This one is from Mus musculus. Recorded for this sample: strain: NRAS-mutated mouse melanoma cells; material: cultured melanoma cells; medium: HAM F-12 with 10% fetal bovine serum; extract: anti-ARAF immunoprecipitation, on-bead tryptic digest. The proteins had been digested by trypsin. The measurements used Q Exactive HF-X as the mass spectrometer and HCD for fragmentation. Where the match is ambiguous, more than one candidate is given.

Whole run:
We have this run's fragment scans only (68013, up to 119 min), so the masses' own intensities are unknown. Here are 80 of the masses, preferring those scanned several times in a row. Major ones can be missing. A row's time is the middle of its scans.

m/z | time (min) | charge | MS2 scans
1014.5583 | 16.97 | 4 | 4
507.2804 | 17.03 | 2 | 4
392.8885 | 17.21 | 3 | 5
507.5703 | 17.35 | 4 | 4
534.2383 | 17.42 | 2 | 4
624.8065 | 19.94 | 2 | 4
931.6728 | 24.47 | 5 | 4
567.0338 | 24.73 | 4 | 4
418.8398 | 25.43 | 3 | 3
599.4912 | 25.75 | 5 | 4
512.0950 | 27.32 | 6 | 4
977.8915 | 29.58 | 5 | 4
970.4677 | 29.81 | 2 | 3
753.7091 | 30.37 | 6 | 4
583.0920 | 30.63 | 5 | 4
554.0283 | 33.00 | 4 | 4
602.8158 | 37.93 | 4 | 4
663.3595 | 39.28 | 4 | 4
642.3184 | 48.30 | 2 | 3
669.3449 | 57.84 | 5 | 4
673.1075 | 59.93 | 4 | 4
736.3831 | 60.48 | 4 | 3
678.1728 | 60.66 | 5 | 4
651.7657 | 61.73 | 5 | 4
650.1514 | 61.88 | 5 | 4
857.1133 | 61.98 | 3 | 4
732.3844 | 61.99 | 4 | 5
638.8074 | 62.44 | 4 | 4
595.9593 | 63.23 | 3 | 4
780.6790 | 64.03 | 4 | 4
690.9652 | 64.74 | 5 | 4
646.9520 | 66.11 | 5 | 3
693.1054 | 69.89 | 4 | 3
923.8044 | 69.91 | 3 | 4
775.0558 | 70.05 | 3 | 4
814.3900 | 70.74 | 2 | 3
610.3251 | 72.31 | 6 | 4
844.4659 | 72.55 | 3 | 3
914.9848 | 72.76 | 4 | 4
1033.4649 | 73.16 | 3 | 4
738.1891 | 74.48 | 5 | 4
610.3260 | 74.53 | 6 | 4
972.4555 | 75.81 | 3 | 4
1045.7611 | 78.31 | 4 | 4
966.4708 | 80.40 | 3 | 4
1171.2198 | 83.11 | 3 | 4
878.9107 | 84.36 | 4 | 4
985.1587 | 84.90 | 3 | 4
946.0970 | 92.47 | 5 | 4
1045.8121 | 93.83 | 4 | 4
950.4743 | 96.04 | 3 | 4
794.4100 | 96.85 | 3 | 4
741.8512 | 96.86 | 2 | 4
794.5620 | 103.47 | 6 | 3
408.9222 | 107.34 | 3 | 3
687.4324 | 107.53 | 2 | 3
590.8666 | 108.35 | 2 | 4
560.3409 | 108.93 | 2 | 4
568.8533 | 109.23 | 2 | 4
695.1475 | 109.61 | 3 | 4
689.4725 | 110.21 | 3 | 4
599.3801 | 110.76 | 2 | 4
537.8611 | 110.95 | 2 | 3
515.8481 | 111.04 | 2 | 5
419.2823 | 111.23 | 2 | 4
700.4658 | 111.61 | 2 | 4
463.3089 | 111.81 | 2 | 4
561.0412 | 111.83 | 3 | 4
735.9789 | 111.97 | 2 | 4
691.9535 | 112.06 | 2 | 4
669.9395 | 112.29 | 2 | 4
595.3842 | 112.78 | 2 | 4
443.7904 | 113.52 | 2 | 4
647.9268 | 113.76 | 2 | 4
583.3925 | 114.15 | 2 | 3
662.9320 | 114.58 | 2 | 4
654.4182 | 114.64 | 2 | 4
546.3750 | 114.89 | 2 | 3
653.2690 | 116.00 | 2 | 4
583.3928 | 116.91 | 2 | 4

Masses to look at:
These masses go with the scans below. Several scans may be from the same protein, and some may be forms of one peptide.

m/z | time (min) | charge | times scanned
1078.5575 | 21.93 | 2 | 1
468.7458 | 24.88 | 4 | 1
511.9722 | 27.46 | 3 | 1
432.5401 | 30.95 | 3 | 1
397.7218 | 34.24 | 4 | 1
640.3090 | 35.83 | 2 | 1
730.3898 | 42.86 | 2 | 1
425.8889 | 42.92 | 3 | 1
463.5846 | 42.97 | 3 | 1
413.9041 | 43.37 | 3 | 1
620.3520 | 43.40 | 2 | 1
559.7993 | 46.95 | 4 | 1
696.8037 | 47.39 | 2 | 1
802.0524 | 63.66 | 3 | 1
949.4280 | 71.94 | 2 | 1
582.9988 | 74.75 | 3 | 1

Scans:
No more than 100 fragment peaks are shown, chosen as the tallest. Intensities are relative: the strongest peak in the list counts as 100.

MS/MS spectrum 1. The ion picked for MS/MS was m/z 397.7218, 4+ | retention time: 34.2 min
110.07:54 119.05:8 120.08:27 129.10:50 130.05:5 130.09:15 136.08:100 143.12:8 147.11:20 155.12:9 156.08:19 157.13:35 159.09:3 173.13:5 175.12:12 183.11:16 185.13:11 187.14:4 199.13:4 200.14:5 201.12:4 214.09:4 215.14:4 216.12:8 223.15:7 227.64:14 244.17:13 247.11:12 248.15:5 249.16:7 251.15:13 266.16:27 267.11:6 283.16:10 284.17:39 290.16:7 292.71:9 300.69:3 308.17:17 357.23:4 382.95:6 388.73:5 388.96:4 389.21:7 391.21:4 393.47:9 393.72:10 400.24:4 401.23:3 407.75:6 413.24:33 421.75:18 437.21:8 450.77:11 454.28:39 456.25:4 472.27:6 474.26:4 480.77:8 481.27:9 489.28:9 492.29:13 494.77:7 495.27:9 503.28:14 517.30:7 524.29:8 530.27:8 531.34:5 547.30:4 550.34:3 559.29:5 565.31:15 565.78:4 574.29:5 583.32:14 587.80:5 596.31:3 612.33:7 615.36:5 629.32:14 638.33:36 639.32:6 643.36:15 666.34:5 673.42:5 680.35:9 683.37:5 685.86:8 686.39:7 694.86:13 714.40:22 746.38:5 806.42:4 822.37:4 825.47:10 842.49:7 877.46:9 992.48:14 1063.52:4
What each peak is:
110.07 → immonium H
129.10 → y1-H2O
130.09 → y1-NH3
136.08 → immonium Y
147.11 → y1
157.13 → internal-AL-CO
183.11 → b2-NH3
185.13 → internal-AL
199.13 → y3^2+
200.14 → b2
223.15 → internal-LH-CO
227.64 → y4^2+
251.15 → internal-LH
266.16 → y2-H2O
283.16 → y5-H2O^2+
284.17 → y2
300.69 → b5^2+
308.17 → internal-GLH
357.23 → b6^2+
393.47 → prec-NH3^4+
393.72 → prec-NH3^4+ iso1
401.23 → internal-LMR
413.24 → b7-NH3^2+
421.75 → b7^2+
437.21 → internal-EGLH
454.28 → y4
472.27 → internal-ALMR
494.77 → y8^2+
495.27 → y8^2+ iso1
503.28 → b8^2+
530.27 → internal-MRLE
559.29 → b9-NH3^2+
565.31 → y5-H2O
583.32 → y5
587.80 → b10-NH3^2+
596.31 → b10^2+
629.32 → y10-H2O^2+
638.33 → y10^2+
685.86 → y11-H2O^2+
694.86 → y11^2+
746.38 → y6
825.47 → b7-NH3
842.49 → b7
Putative peptide: KALMRLEYEGLHK, probability 99%

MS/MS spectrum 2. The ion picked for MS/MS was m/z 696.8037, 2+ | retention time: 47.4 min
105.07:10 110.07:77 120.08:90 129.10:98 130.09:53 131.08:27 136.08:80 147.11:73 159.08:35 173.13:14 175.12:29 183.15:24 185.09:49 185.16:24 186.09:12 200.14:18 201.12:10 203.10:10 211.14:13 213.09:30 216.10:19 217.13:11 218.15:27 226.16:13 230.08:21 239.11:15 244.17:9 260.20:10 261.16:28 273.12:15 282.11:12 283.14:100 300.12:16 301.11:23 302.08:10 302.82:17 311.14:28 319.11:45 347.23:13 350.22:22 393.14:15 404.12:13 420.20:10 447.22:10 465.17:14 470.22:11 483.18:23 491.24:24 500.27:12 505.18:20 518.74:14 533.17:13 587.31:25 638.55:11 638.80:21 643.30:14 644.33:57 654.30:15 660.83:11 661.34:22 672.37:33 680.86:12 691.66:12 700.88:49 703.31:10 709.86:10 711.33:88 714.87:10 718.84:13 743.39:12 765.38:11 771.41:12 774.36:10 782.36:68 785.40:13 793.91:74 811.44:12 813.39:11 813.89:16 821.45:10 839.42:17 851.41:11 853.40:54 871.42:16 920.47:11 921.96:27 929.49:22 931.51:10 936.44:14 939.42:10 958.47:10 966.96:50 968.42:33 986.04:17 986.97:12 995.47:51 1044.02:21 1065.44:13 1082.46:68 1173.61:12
What each peak is:
120.08 → immonium F
136.08 → immonium Y
175.12 → y1
283.14 → a2
301.11 → internal-NDA
311.14 → b2
393.14 → internal-YND
420.20 → y3
491.24 → y4
654.30 → y5
711.33 → y6
782.36 → y7
853.40 → y8
968.42 → y9
1065.44 → y10-NH3
1082.46 → y10
Putative peptide: FYNDAAGYAMNR, probability 99%

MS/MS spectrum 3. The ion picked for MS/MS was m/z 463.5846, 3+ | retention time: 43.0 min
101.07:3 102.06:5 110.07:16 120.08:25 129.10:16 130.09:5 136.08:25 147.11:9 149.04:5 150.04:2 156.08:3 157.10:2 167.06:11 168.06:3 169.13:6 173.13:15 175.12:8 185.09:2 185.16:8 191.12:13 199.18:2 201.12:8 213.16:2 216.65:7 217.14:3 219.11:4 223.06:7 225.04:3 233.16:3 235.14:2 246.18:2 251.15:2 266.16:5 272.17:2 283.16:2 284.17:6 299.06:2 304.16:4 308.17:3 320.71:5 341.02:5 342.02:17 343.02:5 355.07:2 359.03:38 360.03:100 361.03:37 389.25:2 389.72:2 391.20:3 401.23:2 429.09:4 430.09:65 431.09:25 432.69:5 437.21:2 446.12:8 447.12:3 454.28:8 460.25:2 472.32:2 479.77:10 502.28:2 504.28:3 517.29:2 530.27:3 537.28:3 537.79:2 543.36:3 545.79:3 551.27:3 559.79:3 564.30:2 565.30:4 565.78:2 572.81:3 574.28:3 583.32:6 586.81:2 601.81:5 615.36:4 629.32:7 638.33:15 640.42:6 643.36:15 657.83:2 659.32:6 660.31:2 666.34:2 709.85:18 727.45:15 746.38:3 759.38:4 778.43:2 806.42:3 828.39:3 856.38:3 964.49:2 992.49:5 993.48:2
Against scan 1, the neutral mass is about 199.13 Da lighter. Shared peaks include scan 1's y1, y2, y4, y5, y6 and y10^2+. Shifted by that mass: that scan's b7 to 643.36 (b5 here).
What each peak is:
102.06 → immonium E
110.07 → immonium H
129.10 → y1-H2O
130.09 → y1-NH3
136.08 → immonium Y
147.11 → y1
217.14 → a2
266.16 → y2-H2O
283.16 → y5-H2O^2+
284.17 → y2
401.23 → b3
454.28 → y4
565.30 → y5-H2O
572.81 → y9^2+
583.32 → y5
615.36 → a5
629.32 → y10-H2O^2+
638.33 → y10^2+
643.36 → b5
746.38 → y6
778.43 → a6
806.42 → b6
964.49 → a8
992.49 → b8
Putative peptide: LMRLEYEGLHK, probability 99%

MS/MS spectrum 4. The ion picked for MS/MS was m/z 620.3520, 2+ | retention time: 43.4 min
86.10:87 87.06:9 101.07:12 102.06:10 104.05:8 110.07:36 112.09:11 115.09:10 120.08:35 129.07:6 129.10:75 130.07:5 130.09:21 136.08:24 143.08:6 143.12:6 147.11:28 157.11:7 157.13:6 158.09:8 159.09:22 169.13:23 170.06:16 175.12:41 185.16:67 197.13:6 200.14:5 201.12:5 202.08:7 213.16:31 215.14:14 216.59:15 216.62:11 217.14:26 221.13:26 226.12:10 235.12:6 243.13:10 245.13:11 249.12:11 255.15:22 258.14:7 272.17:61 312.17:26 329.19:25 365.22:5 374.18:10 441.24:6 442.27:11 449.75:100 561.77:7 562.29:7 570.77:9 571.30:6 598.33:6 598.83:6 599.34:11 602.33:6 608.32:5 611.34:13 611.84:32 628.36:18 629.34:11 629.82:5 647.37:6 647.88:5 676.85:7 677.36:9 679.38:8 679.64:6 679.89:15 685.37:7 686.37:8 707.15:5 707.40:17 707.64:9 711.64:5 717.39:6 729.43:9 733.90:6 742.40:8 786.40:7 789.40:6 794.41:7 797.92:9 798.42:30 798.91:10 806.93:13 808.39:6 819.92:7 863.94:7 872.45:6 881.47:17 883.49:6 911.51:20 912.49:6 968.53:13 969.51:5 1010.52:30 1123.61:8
What each peak is:
86.10 → immonium L/I
87.06 → immonium N
102.06 → immonium E
112.09 → immonium R-NH3
157.11 → y1-H2O
158.09 → y1-NH3
159.09 → immonium W
175.12 → y1
185.16 → a2
213.16 → b2
215.14 → internal-LE-CO
243.13 → internal-LE
255.15 → y2-NH3
272.17 → y2
312.17 → y3-NH3
329.19 → y3
441.24 → y7-NH3^2+
442.27 → y4
449.75 → y7^2+
611.34 → prec-H2O^2+
611.84 → prec-NH3^2+
628.36 → y5
798.42 → b6
881.47 → y7-NH3
911.51 → b7
968.53 → b8
1010.52 → y8-NH3
1123.61 → y9-NH3
Putative peptide: VLENRWLGPR, probability 99%

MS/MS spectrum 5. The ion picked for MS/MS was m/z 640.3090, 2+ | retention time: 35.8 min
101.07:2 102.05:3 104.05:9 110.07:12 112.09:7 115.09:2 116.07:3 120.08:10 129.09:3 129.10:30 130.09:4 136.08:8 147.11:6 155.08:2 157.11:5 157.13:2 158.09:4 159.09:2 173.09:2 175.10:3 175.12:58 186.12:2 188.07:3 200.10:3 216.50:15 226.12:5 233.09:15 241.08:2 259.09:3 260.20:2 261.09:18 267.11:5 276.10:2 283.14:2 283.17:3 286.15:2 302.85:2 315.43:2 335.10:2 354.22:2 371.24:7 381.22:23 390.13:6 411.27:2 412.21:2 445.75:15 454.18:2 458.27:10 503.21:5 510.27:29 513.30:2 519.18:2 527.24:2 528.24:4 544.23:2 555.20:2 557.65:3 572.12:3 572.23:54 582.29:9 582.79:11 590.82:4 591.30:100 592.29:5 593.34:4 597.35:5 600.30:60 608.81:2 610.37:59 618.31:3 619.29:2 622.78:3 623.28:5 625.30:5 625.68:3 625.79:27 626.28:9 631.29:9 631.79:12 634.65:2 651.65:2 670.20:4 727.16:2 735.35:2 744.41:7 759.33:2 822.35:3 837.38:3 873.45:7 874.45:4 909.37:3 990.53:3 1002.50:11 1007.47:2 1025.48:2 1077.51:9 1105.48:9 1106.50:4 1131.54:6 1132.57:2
What each peak is:
102.05 → immonium E
104.05 → immonium M
112.09 → immonium R-NH3
120.08 → immonium F
157.11 → y1-H2O
158.09 → y1-NH3
175.12 → y1
233.09 → a2
261.09 → b2
354.22 → y3-NH3
371.24 → y3
381.22 → y6^2+
390.13 → b3
445.75 → y7^2+
458.27 → y4
510.27 → y8^2+
597.35 → y5-NH3
744.41 → y6-NH3
873.45 → y7-NH3
909.37 → b7
1002.50 → y8-NH3
1131.54 → y9-NH3
Putative peptide: MEEEFRSPVR, probability 99%

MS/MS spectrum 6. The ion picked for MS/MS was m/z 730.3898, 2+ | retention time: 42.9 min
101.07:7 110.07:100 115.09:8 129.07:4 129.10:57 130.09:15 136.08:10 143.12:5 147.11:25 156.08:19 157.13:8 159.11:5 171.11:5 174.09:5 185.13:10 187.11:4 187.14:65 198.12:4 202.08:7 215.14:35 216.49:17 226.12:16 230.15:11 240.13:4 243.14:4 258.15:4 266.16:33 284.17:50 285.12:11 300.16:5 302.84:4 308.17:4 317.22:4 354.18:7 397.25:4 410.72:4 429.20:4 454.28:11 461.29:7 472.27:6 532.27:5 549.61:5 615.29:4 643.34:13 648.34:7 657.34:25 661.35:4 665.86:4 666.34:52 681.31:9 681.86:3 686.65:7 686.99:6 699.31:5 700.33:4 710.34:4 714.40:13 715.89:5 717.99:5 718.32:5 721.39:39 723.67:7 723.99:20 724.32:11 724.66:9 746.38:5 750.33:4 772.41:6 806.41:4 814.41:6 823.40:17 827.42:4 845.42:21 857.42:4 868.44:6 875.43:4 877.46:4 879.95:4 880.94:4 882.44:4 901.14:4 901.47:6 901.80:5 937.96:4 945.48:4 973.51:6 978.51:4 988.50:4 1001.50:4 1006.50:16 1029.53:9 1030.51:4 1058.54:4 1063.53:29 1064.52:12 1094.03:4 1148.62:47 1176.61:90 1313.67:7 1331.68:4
Against scan 3, the neutral mass is about 71.03 Da heavier. The peaks in common include that scan's y1, y2, y4 and y6. Moved by the same mass: scan 3's b3 to 472.27 (b4 here), b5 to 714.40 (b6 here), b6 to 877.46 (b7 here), b8 to 1063.53 (b9 here).
What each peak is:
110.07 → immonium H
129.10 → y1-H2O
130.09 → y1-NH3
136.08 → immonium Y
147.11 → y1
157.13 → a2
185.13 → b2
266.16 → y2-H2O
284.17 → y2
300.16 → internal-EGL
308.17 → internal-GLH
397.25 → y3
454.28 → y4
472.27 → b4
532.27 → b9^2+
648.34 → b11-H2O^2+
657.34 → b11^2+
714.40 → b6
721.39 → prec-H2O^2+
746.38 → y6
857.42 → y7-H2O
875.43 → y7
877.46 → b7
978.51 → a8
988.50 → y8
1006.50 → b8
1063.53 → b9
1148.62 → a10
1176.61 → b10
1313.67 → b11
Putative peptide: ALMRLEYEGLHK, probability 99%

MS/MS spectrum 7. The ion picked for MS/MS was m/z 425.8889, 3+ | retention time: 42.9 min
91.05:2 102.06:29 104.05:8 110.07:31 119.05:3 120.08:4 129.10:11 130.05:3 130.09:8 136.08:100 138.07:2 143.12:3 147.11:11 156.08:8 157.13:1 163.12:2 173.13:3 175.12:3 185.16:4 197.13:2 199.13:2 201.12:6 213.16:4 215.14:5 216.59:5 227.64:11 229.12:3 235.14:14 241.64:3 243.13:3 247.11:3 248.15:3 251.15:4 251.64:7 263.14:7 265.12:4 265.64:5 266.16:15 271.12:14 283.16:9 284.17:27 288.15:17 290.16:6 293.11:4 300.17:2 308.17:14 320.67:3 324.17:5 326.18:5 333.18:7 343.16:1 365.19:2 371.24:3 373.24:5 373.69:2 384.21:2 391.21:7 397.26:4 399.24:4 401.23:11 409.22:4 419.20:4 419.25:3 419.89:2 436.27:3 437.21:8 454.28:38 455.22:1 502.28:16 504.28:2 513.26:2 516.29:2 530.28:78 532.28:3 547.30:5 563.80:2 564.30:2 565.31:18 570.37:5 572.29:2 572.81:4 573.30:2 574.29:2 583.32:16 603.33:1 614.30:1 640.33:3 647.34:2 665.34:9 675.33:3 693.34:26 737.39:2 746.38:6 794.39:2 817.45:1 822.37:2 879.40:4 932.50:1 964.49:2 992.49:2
Against scan 3, this peptide measures about 113.09 Da lighter. The peaks in common include that scan's y1, y2, y4, y5, y6 and y9^2+. Moved by the same mass: scan 3's b3 to 288.15 (b2 here), b5 to 530.28 (b4 here), b6 to 693.34 (b5 here), b8 to 879.40 (b7 here).
What each peak is:
102.06 → immonium E
104.05 → immonium M
110.07 → immonium H
129.10 → y1-H2O
130.09 → y1-NH3
136.08 → immonium Y
147.11 → y1
199.13 → y3^2+
201.12 → b3^2+
215.14 → internal-LE-CO
227.64 → y4^2+
243.13 → internal-LE
251.15 → internal-LH
265.12 → internal-EY-CO
265.64 → b4^2+
266.16 → y2-H2O
271.12 → b2-NH3
283.16 → y5-H2O^2+
284.17 → y2
288.15 → b2
293.11 → internal-EY
308.17 → internal-GLH
373.24 → a3
373.69 → y6^2+
384.21 → b3-NH3
397.26 → y3
399.24 → internal-RLE
401.23 → b3
419.89 → prec-H2O^3+
436.27 → y4-H2O
437.21 → internal-EGLH
454.28 → y4
502.28 → a4
530.28 → b4
563.80 → y9-H2O^2+
564.30 → y9-H2O^2+ iso1
565.31 → y5-H2O
572.81 → y9^2+
583.32 → y5
665.34 → a5
675.33 → b5-H2O
693.34 → b5
746.38 → y6
879.40 → b7
964.49 → a8
992.49 → b8
Putative peptide: MRLEYEGLHK, probability 99%

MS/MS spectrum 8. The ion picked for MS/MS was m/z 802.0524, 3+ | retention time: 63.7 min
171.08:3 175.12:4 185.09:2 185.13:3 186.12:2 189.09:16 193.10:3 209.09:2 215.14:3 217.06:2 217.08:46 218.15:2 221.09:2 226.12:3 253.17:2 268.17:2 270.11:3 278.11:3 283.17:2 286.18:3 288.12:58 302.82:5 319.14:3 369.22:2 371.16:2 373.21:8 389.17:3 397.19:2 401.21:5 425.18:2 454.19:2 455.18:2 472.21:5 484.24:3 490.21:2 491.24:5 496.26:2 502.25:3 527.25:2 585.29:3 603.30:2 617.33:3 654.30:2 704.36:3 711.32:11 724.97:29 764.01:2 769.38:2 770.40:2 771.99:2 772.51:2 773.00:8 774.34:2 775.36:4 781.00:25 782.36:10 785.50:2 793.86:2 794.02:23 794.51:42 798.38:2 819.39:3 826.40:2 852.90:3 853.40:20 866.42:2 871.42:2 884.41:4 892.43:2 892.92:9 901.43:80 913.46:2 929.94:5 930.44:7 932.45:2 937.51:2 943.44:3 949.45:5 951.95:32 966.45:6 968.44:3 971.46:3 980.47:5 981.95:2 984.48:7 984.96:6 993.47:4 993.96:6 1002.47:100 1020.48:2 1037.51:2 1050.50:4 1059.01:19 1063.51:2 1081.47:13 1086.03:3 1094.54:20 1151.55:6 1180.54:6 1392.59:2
Relative to scan 2, this peptide measures about 1011.54 Da heavier. Recurring here: that scan's y1, y4, y5, y6, y7 and y8.
What each peak is:
175.12 → y1
185.13 → internal-AI
189.09 → a2
193.10 → internal-GY-CO
215.14 → internal-IT
217.08 → b2
221.09 → internal-GY
268.17 → internal-AIT-H2O
270.11 → b3-H2O
278.11 → internal-YN
286.18 → internal-AIT
288.12 → b3
319.14 → y5-NH3^2+
373.21 → a4
401.21 → b4
425.18 → internal-FYN
484.24 → b5-H2O
491.24 → y4
502.25 → b5
585.29 → b6-H2O
603.30 → b6
654.30 → y5
711.32 → y6
782.36 → y7
852.90 → y15^2+
853.40 → y8
892.92 → y16-NH3^2+
901.43 → y16^2+
943.44 → y17-NH3^2+
951.95 → y17^2+
993.47 → y18-H2O^2+
993.96 → y18-NH3^2+
1002.47 → y18^2+
1050.50 → y19-NH3^2+
1059.01 → y19^2+
1094.54 → y20^2+
1392.59 → y12
Putative peptide: SEAITTPGVRFYNDAAGYAMNR, probability 99%

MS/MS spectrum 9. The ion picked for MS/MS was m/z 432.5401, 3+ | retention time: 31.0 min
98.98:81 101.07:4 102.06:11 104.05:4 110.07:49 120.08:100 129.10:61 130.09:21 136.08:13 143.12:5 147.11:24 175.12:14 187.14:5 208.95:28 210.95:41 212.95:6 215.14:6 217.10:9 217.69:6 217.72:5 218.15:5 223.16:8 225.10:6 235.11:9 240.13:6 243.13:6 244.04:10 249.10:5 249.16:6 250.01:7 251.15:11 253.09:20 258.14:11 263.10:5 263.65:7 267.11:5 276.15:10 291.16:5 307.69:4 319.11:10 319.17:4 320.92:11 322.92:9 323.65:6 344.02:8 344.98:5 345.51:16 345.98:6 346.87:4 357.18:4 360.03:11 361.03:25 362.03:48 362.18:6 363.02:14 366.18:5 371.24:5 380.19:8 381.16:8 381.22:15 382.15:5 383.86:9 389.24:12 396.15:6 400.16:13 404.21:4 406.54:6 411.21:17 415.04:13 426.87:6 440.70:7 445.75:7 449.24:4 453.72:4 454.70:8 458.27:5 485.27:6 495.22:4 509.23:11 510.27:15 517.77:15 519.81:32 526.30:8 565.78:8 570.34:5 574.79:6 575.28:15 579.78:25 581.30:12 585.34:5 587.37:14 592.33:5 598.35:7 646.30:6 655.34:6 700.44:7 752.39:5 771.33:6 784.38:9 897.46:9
Relative to scan 5, the neutral mass is about 16.00 Da heavier. Recurring here: that scan's y1, y3, y4, y6^2+, y7^2+ and y8^2+.
What each peak is:
102.06 → immonium E
104.05 → immonium M
120.08 → immonium F
175.12 → y1
307.69 → y5^2+
371.24 → y3
381.22 → y6^2+
411.21 → prec-CH4SO^3+
426.87 → prec-NH3^3+
445.75 → y7^2+
458.27 → y4
510.27 → y8^2+
565.78 → y9-H2O^2+
574.79 → y9^2+
Putative peptide: M[+15.9949]EEEFRSPVR, probability 99%

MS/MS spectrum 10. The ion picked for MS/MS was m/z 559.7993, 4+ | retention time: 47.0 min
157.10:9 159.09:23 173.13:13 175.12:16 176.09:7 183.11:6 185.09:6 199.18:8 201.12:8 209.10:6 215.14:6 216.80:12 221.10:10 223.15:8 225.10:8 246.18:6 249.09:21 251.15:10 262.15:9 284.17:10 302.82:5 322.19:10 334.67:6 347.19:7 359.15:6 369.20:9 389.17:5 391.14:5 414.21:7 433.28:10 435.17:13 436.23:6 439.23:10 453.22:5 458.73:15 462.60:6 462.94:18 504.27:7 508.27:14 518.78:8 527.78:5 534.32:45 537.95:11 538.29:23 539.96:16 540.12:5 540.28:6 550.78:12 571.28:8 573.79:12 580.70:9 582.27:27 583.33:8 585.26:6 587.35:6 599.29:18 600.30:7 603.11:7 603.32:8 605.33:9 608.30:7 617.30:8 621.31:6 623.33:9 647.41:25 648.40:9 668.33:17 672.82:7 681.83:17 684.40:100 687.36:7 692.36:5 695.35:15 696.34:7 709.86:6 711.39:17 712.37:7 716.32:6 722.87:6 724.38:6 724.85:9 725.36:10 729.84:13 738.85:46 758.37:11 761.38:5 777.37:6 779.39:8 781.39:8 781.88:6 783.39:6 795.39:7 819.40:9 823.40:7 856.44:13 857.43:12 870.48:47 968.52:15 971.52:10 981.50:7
What each peak is:
225.10 → b2
433.28 → y4
458.73 → b8^2+
508.27 → b9^2+
534.32 → y5
573.79 → b10^2+
608.30 → b11-H2O^2+
617.30 → b11^2+
647.41 → y6
672.82 → b12-H2O^2+
681.83 → b12^2+
729.84 → b13-H2O^2+
738.85 → b13^2+
795.39 → b14^2+
Putative peptide: HSVEVQVHVMSENILTGTKK, probability 99%

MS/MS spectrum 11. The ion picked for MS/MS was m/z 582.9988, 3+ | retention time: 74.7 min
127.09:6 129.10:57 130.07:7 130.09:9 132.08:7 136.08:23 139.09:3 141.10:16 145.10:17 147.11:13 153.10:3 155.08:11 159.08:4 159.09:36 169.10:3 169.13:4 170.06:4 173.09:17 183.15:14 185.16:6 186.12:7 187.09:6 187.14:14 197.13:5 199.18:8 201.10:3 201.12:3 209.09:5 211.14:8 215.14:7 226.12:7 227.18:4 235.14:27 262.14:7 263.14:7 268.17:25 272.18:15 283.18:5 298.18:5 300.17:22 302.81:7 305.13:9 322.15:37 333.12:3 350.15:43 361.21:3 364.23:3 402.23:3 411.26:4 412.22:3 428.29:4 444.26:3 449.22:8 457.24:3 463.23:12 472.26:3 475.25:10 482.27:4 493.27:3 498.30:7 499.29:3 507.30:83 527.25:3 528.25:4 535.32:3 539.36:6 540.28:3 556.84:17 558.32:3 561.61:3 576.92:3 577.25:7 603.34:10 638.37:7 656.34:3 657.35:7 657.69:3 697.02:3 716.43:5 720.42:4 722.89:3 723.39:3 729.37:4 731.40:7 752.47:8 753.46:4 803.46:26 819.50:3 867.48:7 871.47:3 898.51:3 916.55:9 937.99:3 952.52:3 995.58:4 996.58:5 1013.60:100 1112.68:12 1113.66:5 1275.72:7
What each peak is:
129.10 → y1-H2O
130.09 → y1-NH3
136.08 → immonium Y
145.10 → a2
147.11 → y1
155.08 → b2-H2O
159.09 → immonium W
169.13 → internal-VP-CO
173.09 → b2
183.15 → internal-PL-CO
187.14 → internal-TL-CO
197.13 → internal-VP
201.12 → internal-LS
211.14 → internal-PL
215.14 → internal-TL
235.14 → internal-YV-CO
262.14 → y2
263.14 → internal-YV
268.17 → b3-H2O
272.18 → internal-LW-CO
298.18 → internal-PLS
300.17 → internal-LW
322.15 → internal-WY-CO
350.15 → internal-WY
361.21 → y3
402.23 → y7^2+
411.26 → internal-PLSL
449.22 → internal-WYV
457.24 → y4-H2O
463.23 → internal-LWY
472.26 → b4
475.25 → y4
498.30 → y9-H2O^2+
507.30 → y9^2+
539.36 → internal-PLSLK
556.84 → y10^2+
603.34 → y5
638.37 → y11^2+
716.43 → y6
722.89 → y12-NH3^2+
731.40 → y12^2+
803.46 → y7
916.55 → y8
995.58 → y9-H2O
996.58 → y9-NH3
1013.60 → y9
1112.68 → y10
1275.72 → y11
Putative peptide: ATLWYVPLSLKNVDK, probability 99%

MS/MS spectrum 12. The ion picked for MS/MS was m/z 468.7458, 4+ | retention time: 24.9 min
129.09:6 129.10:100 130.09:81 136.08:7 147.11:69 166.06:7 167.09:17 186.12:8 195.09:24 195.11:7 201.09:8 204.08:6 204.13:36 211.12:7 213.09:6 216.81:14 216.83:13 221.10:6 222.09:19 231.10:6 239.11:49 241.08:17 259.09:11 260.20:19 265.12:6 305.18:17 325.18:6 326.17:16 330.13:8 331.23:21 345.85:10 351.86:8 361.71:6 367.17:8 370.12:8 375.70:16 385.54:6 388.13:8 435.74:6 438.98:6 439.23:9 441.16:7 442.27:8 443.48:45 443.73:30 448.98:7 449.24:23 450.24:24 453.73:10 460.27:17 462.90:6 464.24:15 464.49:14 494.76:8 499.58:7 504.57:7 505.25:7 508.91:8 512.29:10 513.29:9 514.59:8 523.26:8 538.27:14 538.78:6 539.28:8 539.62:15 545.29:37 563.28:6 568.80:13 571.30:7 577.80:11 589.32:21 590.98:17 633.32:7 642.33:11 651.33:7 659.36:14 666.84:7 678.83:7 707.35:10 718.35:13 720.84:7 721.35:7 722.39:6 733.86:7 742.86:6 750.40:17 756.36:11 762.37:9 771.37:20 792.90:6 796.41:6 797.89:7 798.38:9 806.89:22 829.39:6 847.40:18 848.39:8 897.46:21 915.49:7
What each peak is:
129.10 → y1-H2O
130.09 → y1-NH3
147.11 → y1
201.09 → internal-EA
211.12 → a2
221.10 → b2-H2O
231.10 → internal-EE-CO
239.11 → b2
241.08 → internal-EE-H2O
259.09 → internal-EE
260.20 → y2
326.17 → b5^2+
330.13 → internal-EEA
331.23 → y3
367.17 → b3
375.70 → b6^2+
385.54 → b9^3+
388.13 → internal-EEE
442.27 → y4-H2O
443.48 → y14^4+
443.73 → y14^4+ iso1
449.24 → b7^2+
460.27 → y4
464.24 → prec-H2O^4+
464.49 → prec-NH3^4+
512.29 → internal-QRQV
513.29 → b8^2+
514.59 → b12^3+
523.26 → b4
538.27 → b13^3+
545.29 → y13^3+
568.80 → b9-H2O^2+
571.30 → y5-H2O
577.80 → b9^2+
589.32 → y5
590.98 → y14^3+
633.32 → b5-H2O
642.33 → b10^2+
651.33 → b5
666.84 → y11-NH3^2+
718.35 → y6
750.40 → b6
762.37 → b12-H2O^2+
771.37 → b12^2+
797.89 → b13-H2O^2+
798.38 → b13-NH3^2+
806.89 → b13^2+
829.39 → y7-H2O
847.40 → y7
897.46 → b7
Putative peptide: THQRQVFKEEEEAIK, probability 99%

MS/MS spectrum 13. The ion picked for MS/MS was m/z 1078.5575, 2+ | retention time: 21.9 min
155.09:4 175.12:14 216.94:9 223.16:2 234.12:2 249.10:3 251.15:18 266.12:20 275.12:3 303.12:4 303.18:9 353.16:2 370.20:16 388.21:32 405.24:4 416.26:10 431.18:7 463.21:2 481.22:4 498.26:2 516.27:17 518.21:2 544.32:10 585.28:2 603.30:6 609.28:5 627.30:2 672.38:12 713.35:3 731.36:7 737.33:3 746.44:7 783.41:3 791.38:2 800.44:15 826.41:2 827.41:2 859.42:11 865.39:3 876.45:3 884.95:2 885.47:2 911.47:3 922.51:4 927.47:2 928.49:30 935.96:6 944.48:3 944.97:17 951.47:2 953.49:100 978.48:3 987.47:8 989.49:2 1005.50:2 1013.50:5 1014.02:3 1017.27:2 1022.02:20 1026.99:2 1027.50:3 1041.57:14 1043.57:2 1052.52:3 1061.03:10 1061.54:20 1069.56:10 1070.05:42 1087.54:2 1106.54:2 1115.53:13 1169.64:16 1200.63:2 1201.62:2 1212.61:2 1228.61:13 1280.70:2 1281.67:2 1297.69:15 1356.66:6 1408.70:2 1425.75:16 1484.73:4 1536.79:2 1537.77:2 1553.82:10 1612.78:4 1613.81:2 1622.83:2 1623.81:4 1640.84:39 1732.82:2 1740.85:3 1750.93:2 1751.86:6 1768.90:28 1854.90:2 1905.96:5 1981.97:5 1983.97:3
What each peak is:
175.12 → y1
223.16 → a2
251.15 → b2
266.12 → internal-HQ
275.12 → internal-HH
303.18 → y2
353.16 → internal-HQS
370.20 → b3-H2O
388.21 → b3
416.26 → y3
498.26 → b4-H2O
516.27 → b4
544.32 → y4
585.28 → b5-H2O
603.30 → b5
672.38 → y5
713.35 → b6-H2O
731.36 → b6
783.41 → y6-NH3
800.44 → y6
859.42 → b7
876.45 → y14-NH3^2+
884.95 → y14^2+
911.47 → y7-NH3
927.47 → b15^2+
928.49 → y7
944.48 → y15-H2O^2+
944.97 → y15-NH3^2+
953.49 → y15^2+
987.47 → b8
1013.50 → y16-NH3^2+
1022.02 → y16^2+
1041.57 → y8
1069.56 → prec-H2O^2+
1070.05 → prec-NH3^2+
1087.54 → a9
1115.53 → b9
1169.64 → y9
1200.63 → a10
1228.61 → b10
1297.69 → y10
1425.75 → y11
1484.73 → b12
1536.79 → y12-NH3
1553.82 → y12
1612.78 → b13
1622.83 → y13-H2O
1623.81 → y13-NH3
1640.84 → y13
1740.85 → b14
1751.86 → y14-NH3
1768.90 → y14
1905.96 → y15
Putative peptide: LHHQSQQQQIQQQQLQR, probability 99%

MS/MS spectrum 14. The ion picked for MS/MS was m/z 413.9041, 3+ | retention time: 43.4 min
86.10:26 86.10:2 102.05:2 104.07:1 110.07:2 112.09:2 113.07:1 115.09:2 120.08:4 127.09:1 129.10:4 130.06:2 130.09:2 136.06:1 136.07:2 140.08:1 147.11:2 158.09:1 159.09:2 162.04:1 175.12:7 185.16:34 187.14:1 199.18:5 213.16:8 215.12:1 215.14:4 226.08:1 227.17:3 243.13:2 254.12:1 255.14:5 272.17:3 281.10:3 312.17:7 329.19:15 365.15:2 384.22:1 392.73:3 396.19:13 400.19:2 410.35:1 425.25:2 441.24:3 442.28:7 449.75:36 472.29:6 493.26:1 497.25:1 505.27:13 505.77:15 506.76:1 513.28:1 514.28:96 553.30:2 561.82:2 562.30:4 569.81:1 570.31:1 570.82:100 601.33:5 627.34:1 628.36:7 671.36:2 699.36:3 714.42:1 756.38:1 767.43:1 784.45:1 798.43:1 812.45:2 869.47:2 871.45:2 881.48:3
The same neutral mass as scan 4, at another charge and at about the same time. Shared peaks include that scan's b2, b6, y1, y2, y3, y4, y5 and y7^2+.
What each peak is:
86.10 → immonium L/I
102.05 → immonium E
112.09 → immonium R-NH3
158.09 → y1-NH3
159.09 → immonium W
175.12 → y1
185.16 → a2
213.16 → b2
215.14 → internal-LE-CO
243.13 → internal-LE
255.14 → y2-NH3
272.17 → y2
312.17 → y3-NH3
329.19 → y3
384.22 → y6-NH3^2+
392.73 → y6^2+
400.19 → internal-ENR
425.25 → y4-NH3
441.24 → y7-NH3^2+
442.28 → y4
449.75 → y7^2+
505.27 → y8-H2O^2+
505.77 → y8-NH3^2+
513.28 → internal-LENR
514.28 → y8^2+
561.82 → y9-H2O^2+
562.30 → y9-NH3^2+
570.31 → internal-NRWL
570.82 → y9^2+
628.36 → y5
767.43 → y6-NH3
784.45 → y6
798.43 → b6
881.48 → y7-NH3
Putative peptide: VLENRWLGPR, probability 99%

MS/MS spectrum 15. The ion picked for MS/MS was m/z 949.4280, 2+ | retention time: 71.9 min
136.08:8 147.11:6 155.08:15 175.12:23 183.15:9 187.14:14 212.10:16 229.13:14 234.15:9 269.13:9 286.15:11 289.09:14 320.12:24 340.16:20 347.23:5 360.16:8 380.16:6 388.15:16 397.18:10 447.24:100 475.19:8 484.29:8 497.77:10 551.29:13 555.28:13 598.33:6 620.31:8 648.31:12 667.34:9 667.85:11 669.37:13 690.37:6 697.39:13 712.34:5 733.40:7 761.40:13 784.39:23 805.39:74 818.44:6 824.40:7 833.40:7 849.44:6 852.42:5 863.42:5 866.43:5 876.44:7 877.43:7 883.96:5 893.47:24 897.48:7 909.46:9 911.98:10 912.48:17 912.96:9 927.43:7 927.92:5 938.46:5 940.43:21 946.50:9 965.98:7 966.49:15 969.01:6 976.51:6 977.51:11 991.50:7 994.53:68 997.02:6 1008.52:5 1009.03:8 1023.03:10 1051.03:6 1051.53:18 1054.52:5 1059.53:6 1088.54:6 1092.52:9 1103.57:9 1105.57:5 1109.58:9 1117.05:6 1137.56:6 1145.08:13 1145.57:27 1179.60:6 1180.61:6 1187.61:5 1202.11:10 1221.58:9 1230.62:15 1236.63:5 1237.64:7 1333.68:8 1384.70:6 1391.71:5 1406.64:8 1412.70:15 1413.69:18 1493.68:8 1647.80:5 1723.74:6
What each peak is:
175.12 → y1
289.09 → b2
360.16 → a3
388.15 → b3
475.19 → b4
551.29 → y5
555.28 → y9^2+
690.37 → y6-NH3
712.34 → y12^2+
805.39 → y14^2+
876.44 → y7-NH3
893.47 → y7
940.43 → prec-H2O^2+
1092.52 → y9-NH3
1406.64 → y12-NH3
1493.68 → y13-NH3
1723.74 → b15
Putative peptide: [+42.0106]-MDVSGQETDWRSAAFR, probability 99%
Another precursor seems to contribute: GDFFPPERPQQLPHGLGGIGMGLGPGGQPIDANHLSK (4+), giving y1 147.11, y2 234.15, b3 320.12, y3 347.23, y4 484.29, y5 598.33, y6 669.37, y7 784.39, y8 897.48, y9 994.53, y12 1236.63, y13 1333.68, b12 1412.70

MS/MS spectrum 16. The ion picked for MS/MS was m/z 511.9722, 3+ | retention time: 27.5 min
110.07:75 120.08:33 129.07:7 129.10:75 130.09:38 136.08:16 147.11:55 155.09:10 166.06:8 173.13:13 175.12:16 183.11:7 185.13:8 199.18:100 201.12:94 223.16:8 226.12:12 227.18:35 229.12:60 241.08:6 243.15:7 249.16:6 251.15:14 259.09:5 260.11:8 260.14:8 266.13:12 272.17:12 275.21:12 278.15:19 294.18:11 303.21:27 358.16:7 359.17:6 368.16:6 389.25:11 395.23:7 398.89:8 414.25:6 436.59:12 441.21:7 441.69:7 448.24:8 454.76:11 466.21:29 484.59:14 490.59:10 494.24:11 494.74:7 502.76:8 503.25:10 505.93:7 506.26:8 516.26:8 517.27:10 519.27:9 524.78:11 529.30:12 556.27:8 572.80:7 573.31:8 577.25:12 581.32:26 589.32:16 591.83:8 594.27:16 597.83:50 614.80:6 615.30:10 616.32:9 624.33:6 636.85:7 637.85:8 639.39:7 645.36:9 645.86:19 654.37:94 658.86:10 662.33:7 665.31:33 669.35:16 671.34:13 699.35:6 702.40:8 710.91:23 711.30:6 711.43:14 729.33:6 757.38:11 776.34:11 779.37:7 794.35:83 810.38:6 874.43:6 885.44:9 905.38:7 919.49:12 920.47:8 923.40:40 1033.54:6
What each peak is:
110.07 → immonium H
120.08 → immonium F
129.10 → y1-H2O
130.09 → y1-NH3
147.11 → y1
199.18 → a2
227.18 → b2
275.21 → y2
389.25 → y3
398.89 → y9^3+
436.59 → y10^3+
529.30 → y8^2+
589.32 → y9-NH3^2+
597.83 → y9^2+
639.39 → y5
645.36 → y10-H2O^2+
645.86 → y10-NH3^2+
654.37 → y10^2+
702.40 → y11-NH3^2+
710.91 → y11^2+
Putative peptide: LIIHFRDIHNKK, probability 99%
Another precursor seems to contribute: VEEAQGMMK (2+), giving b2 229.12, y2 278.15, b3 358.16, y4 466.21, y5 594.27, y6 665.31, y7 794.35, y8 923.40

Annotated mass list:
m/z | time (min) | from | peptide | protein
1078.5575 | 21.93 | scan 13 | LHHQSQQQQIQQQQLQR | Med15
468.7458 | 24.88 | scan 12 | THQRQVFKEEEEAIK | Mycbp2
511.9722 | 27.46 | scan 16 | LIIHFRDIHNKK | Med15
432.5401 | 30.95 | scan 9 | M[+15.9949]EEEFRSPVR | Mycbp2
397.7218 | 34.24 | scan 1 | KALMRLEYEGLHK | Mycbp2
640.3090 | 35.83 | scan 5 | MEEEFRSPVR | Mycbp2
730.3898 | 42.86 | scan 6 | ALMRLEYEGLHK | Mycbp2
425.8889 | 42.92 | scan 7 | MRLEYEGLHK | Mycbp2
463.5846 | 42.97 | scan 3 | LMRLEYEGLHK | Mycbp2
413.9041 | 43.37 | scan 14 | VLENRWLGPR | Mycbp2
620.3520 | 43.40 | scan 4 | VLENRWLGPR | Mycbp2
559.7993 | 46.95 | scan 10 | HSVEVQVHVMSENILTGTKK | Acot7
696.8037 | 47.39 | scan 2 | FYNDAAGYAMNR | Mycbp2
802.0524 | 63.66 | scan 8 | SEAITTPGVRFYNDAAGYAMNR | Mycbp2
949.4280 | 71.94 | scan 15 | [+42.0106]-MDVSGQETDWRSAAFR | Med15
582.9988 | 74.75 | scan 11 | ATLWYVPLSLKNVDK | Acot7

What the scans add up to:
- Scans 1, 2, 3, 4, 5, 6, 7, 8, 9, 12 and 14: 9 peptides of E3 ubiquitin-protein ligase MYCBP2 (Mycbp2, Q7TPH6). These scans cover residues 4280-4289, 4368-4382, 4529-4538 and 4575-4609 of its 4749 residues.
- Scans 10 and 11: 2 peptides of Cytosolic acyl coenzyme A thioester hydrolase (Acot7, Q91V12). These scans cover residues 135-154 and 159-173 of its 381 residues.
- Scans 13, 15 and 16: 3 peptides of Mediator of RNA polymerase II transcription subunit 15 (Med15, Q924H2). These scans cover residues 1-16, 62-73 and 227-243 of its 789 residues.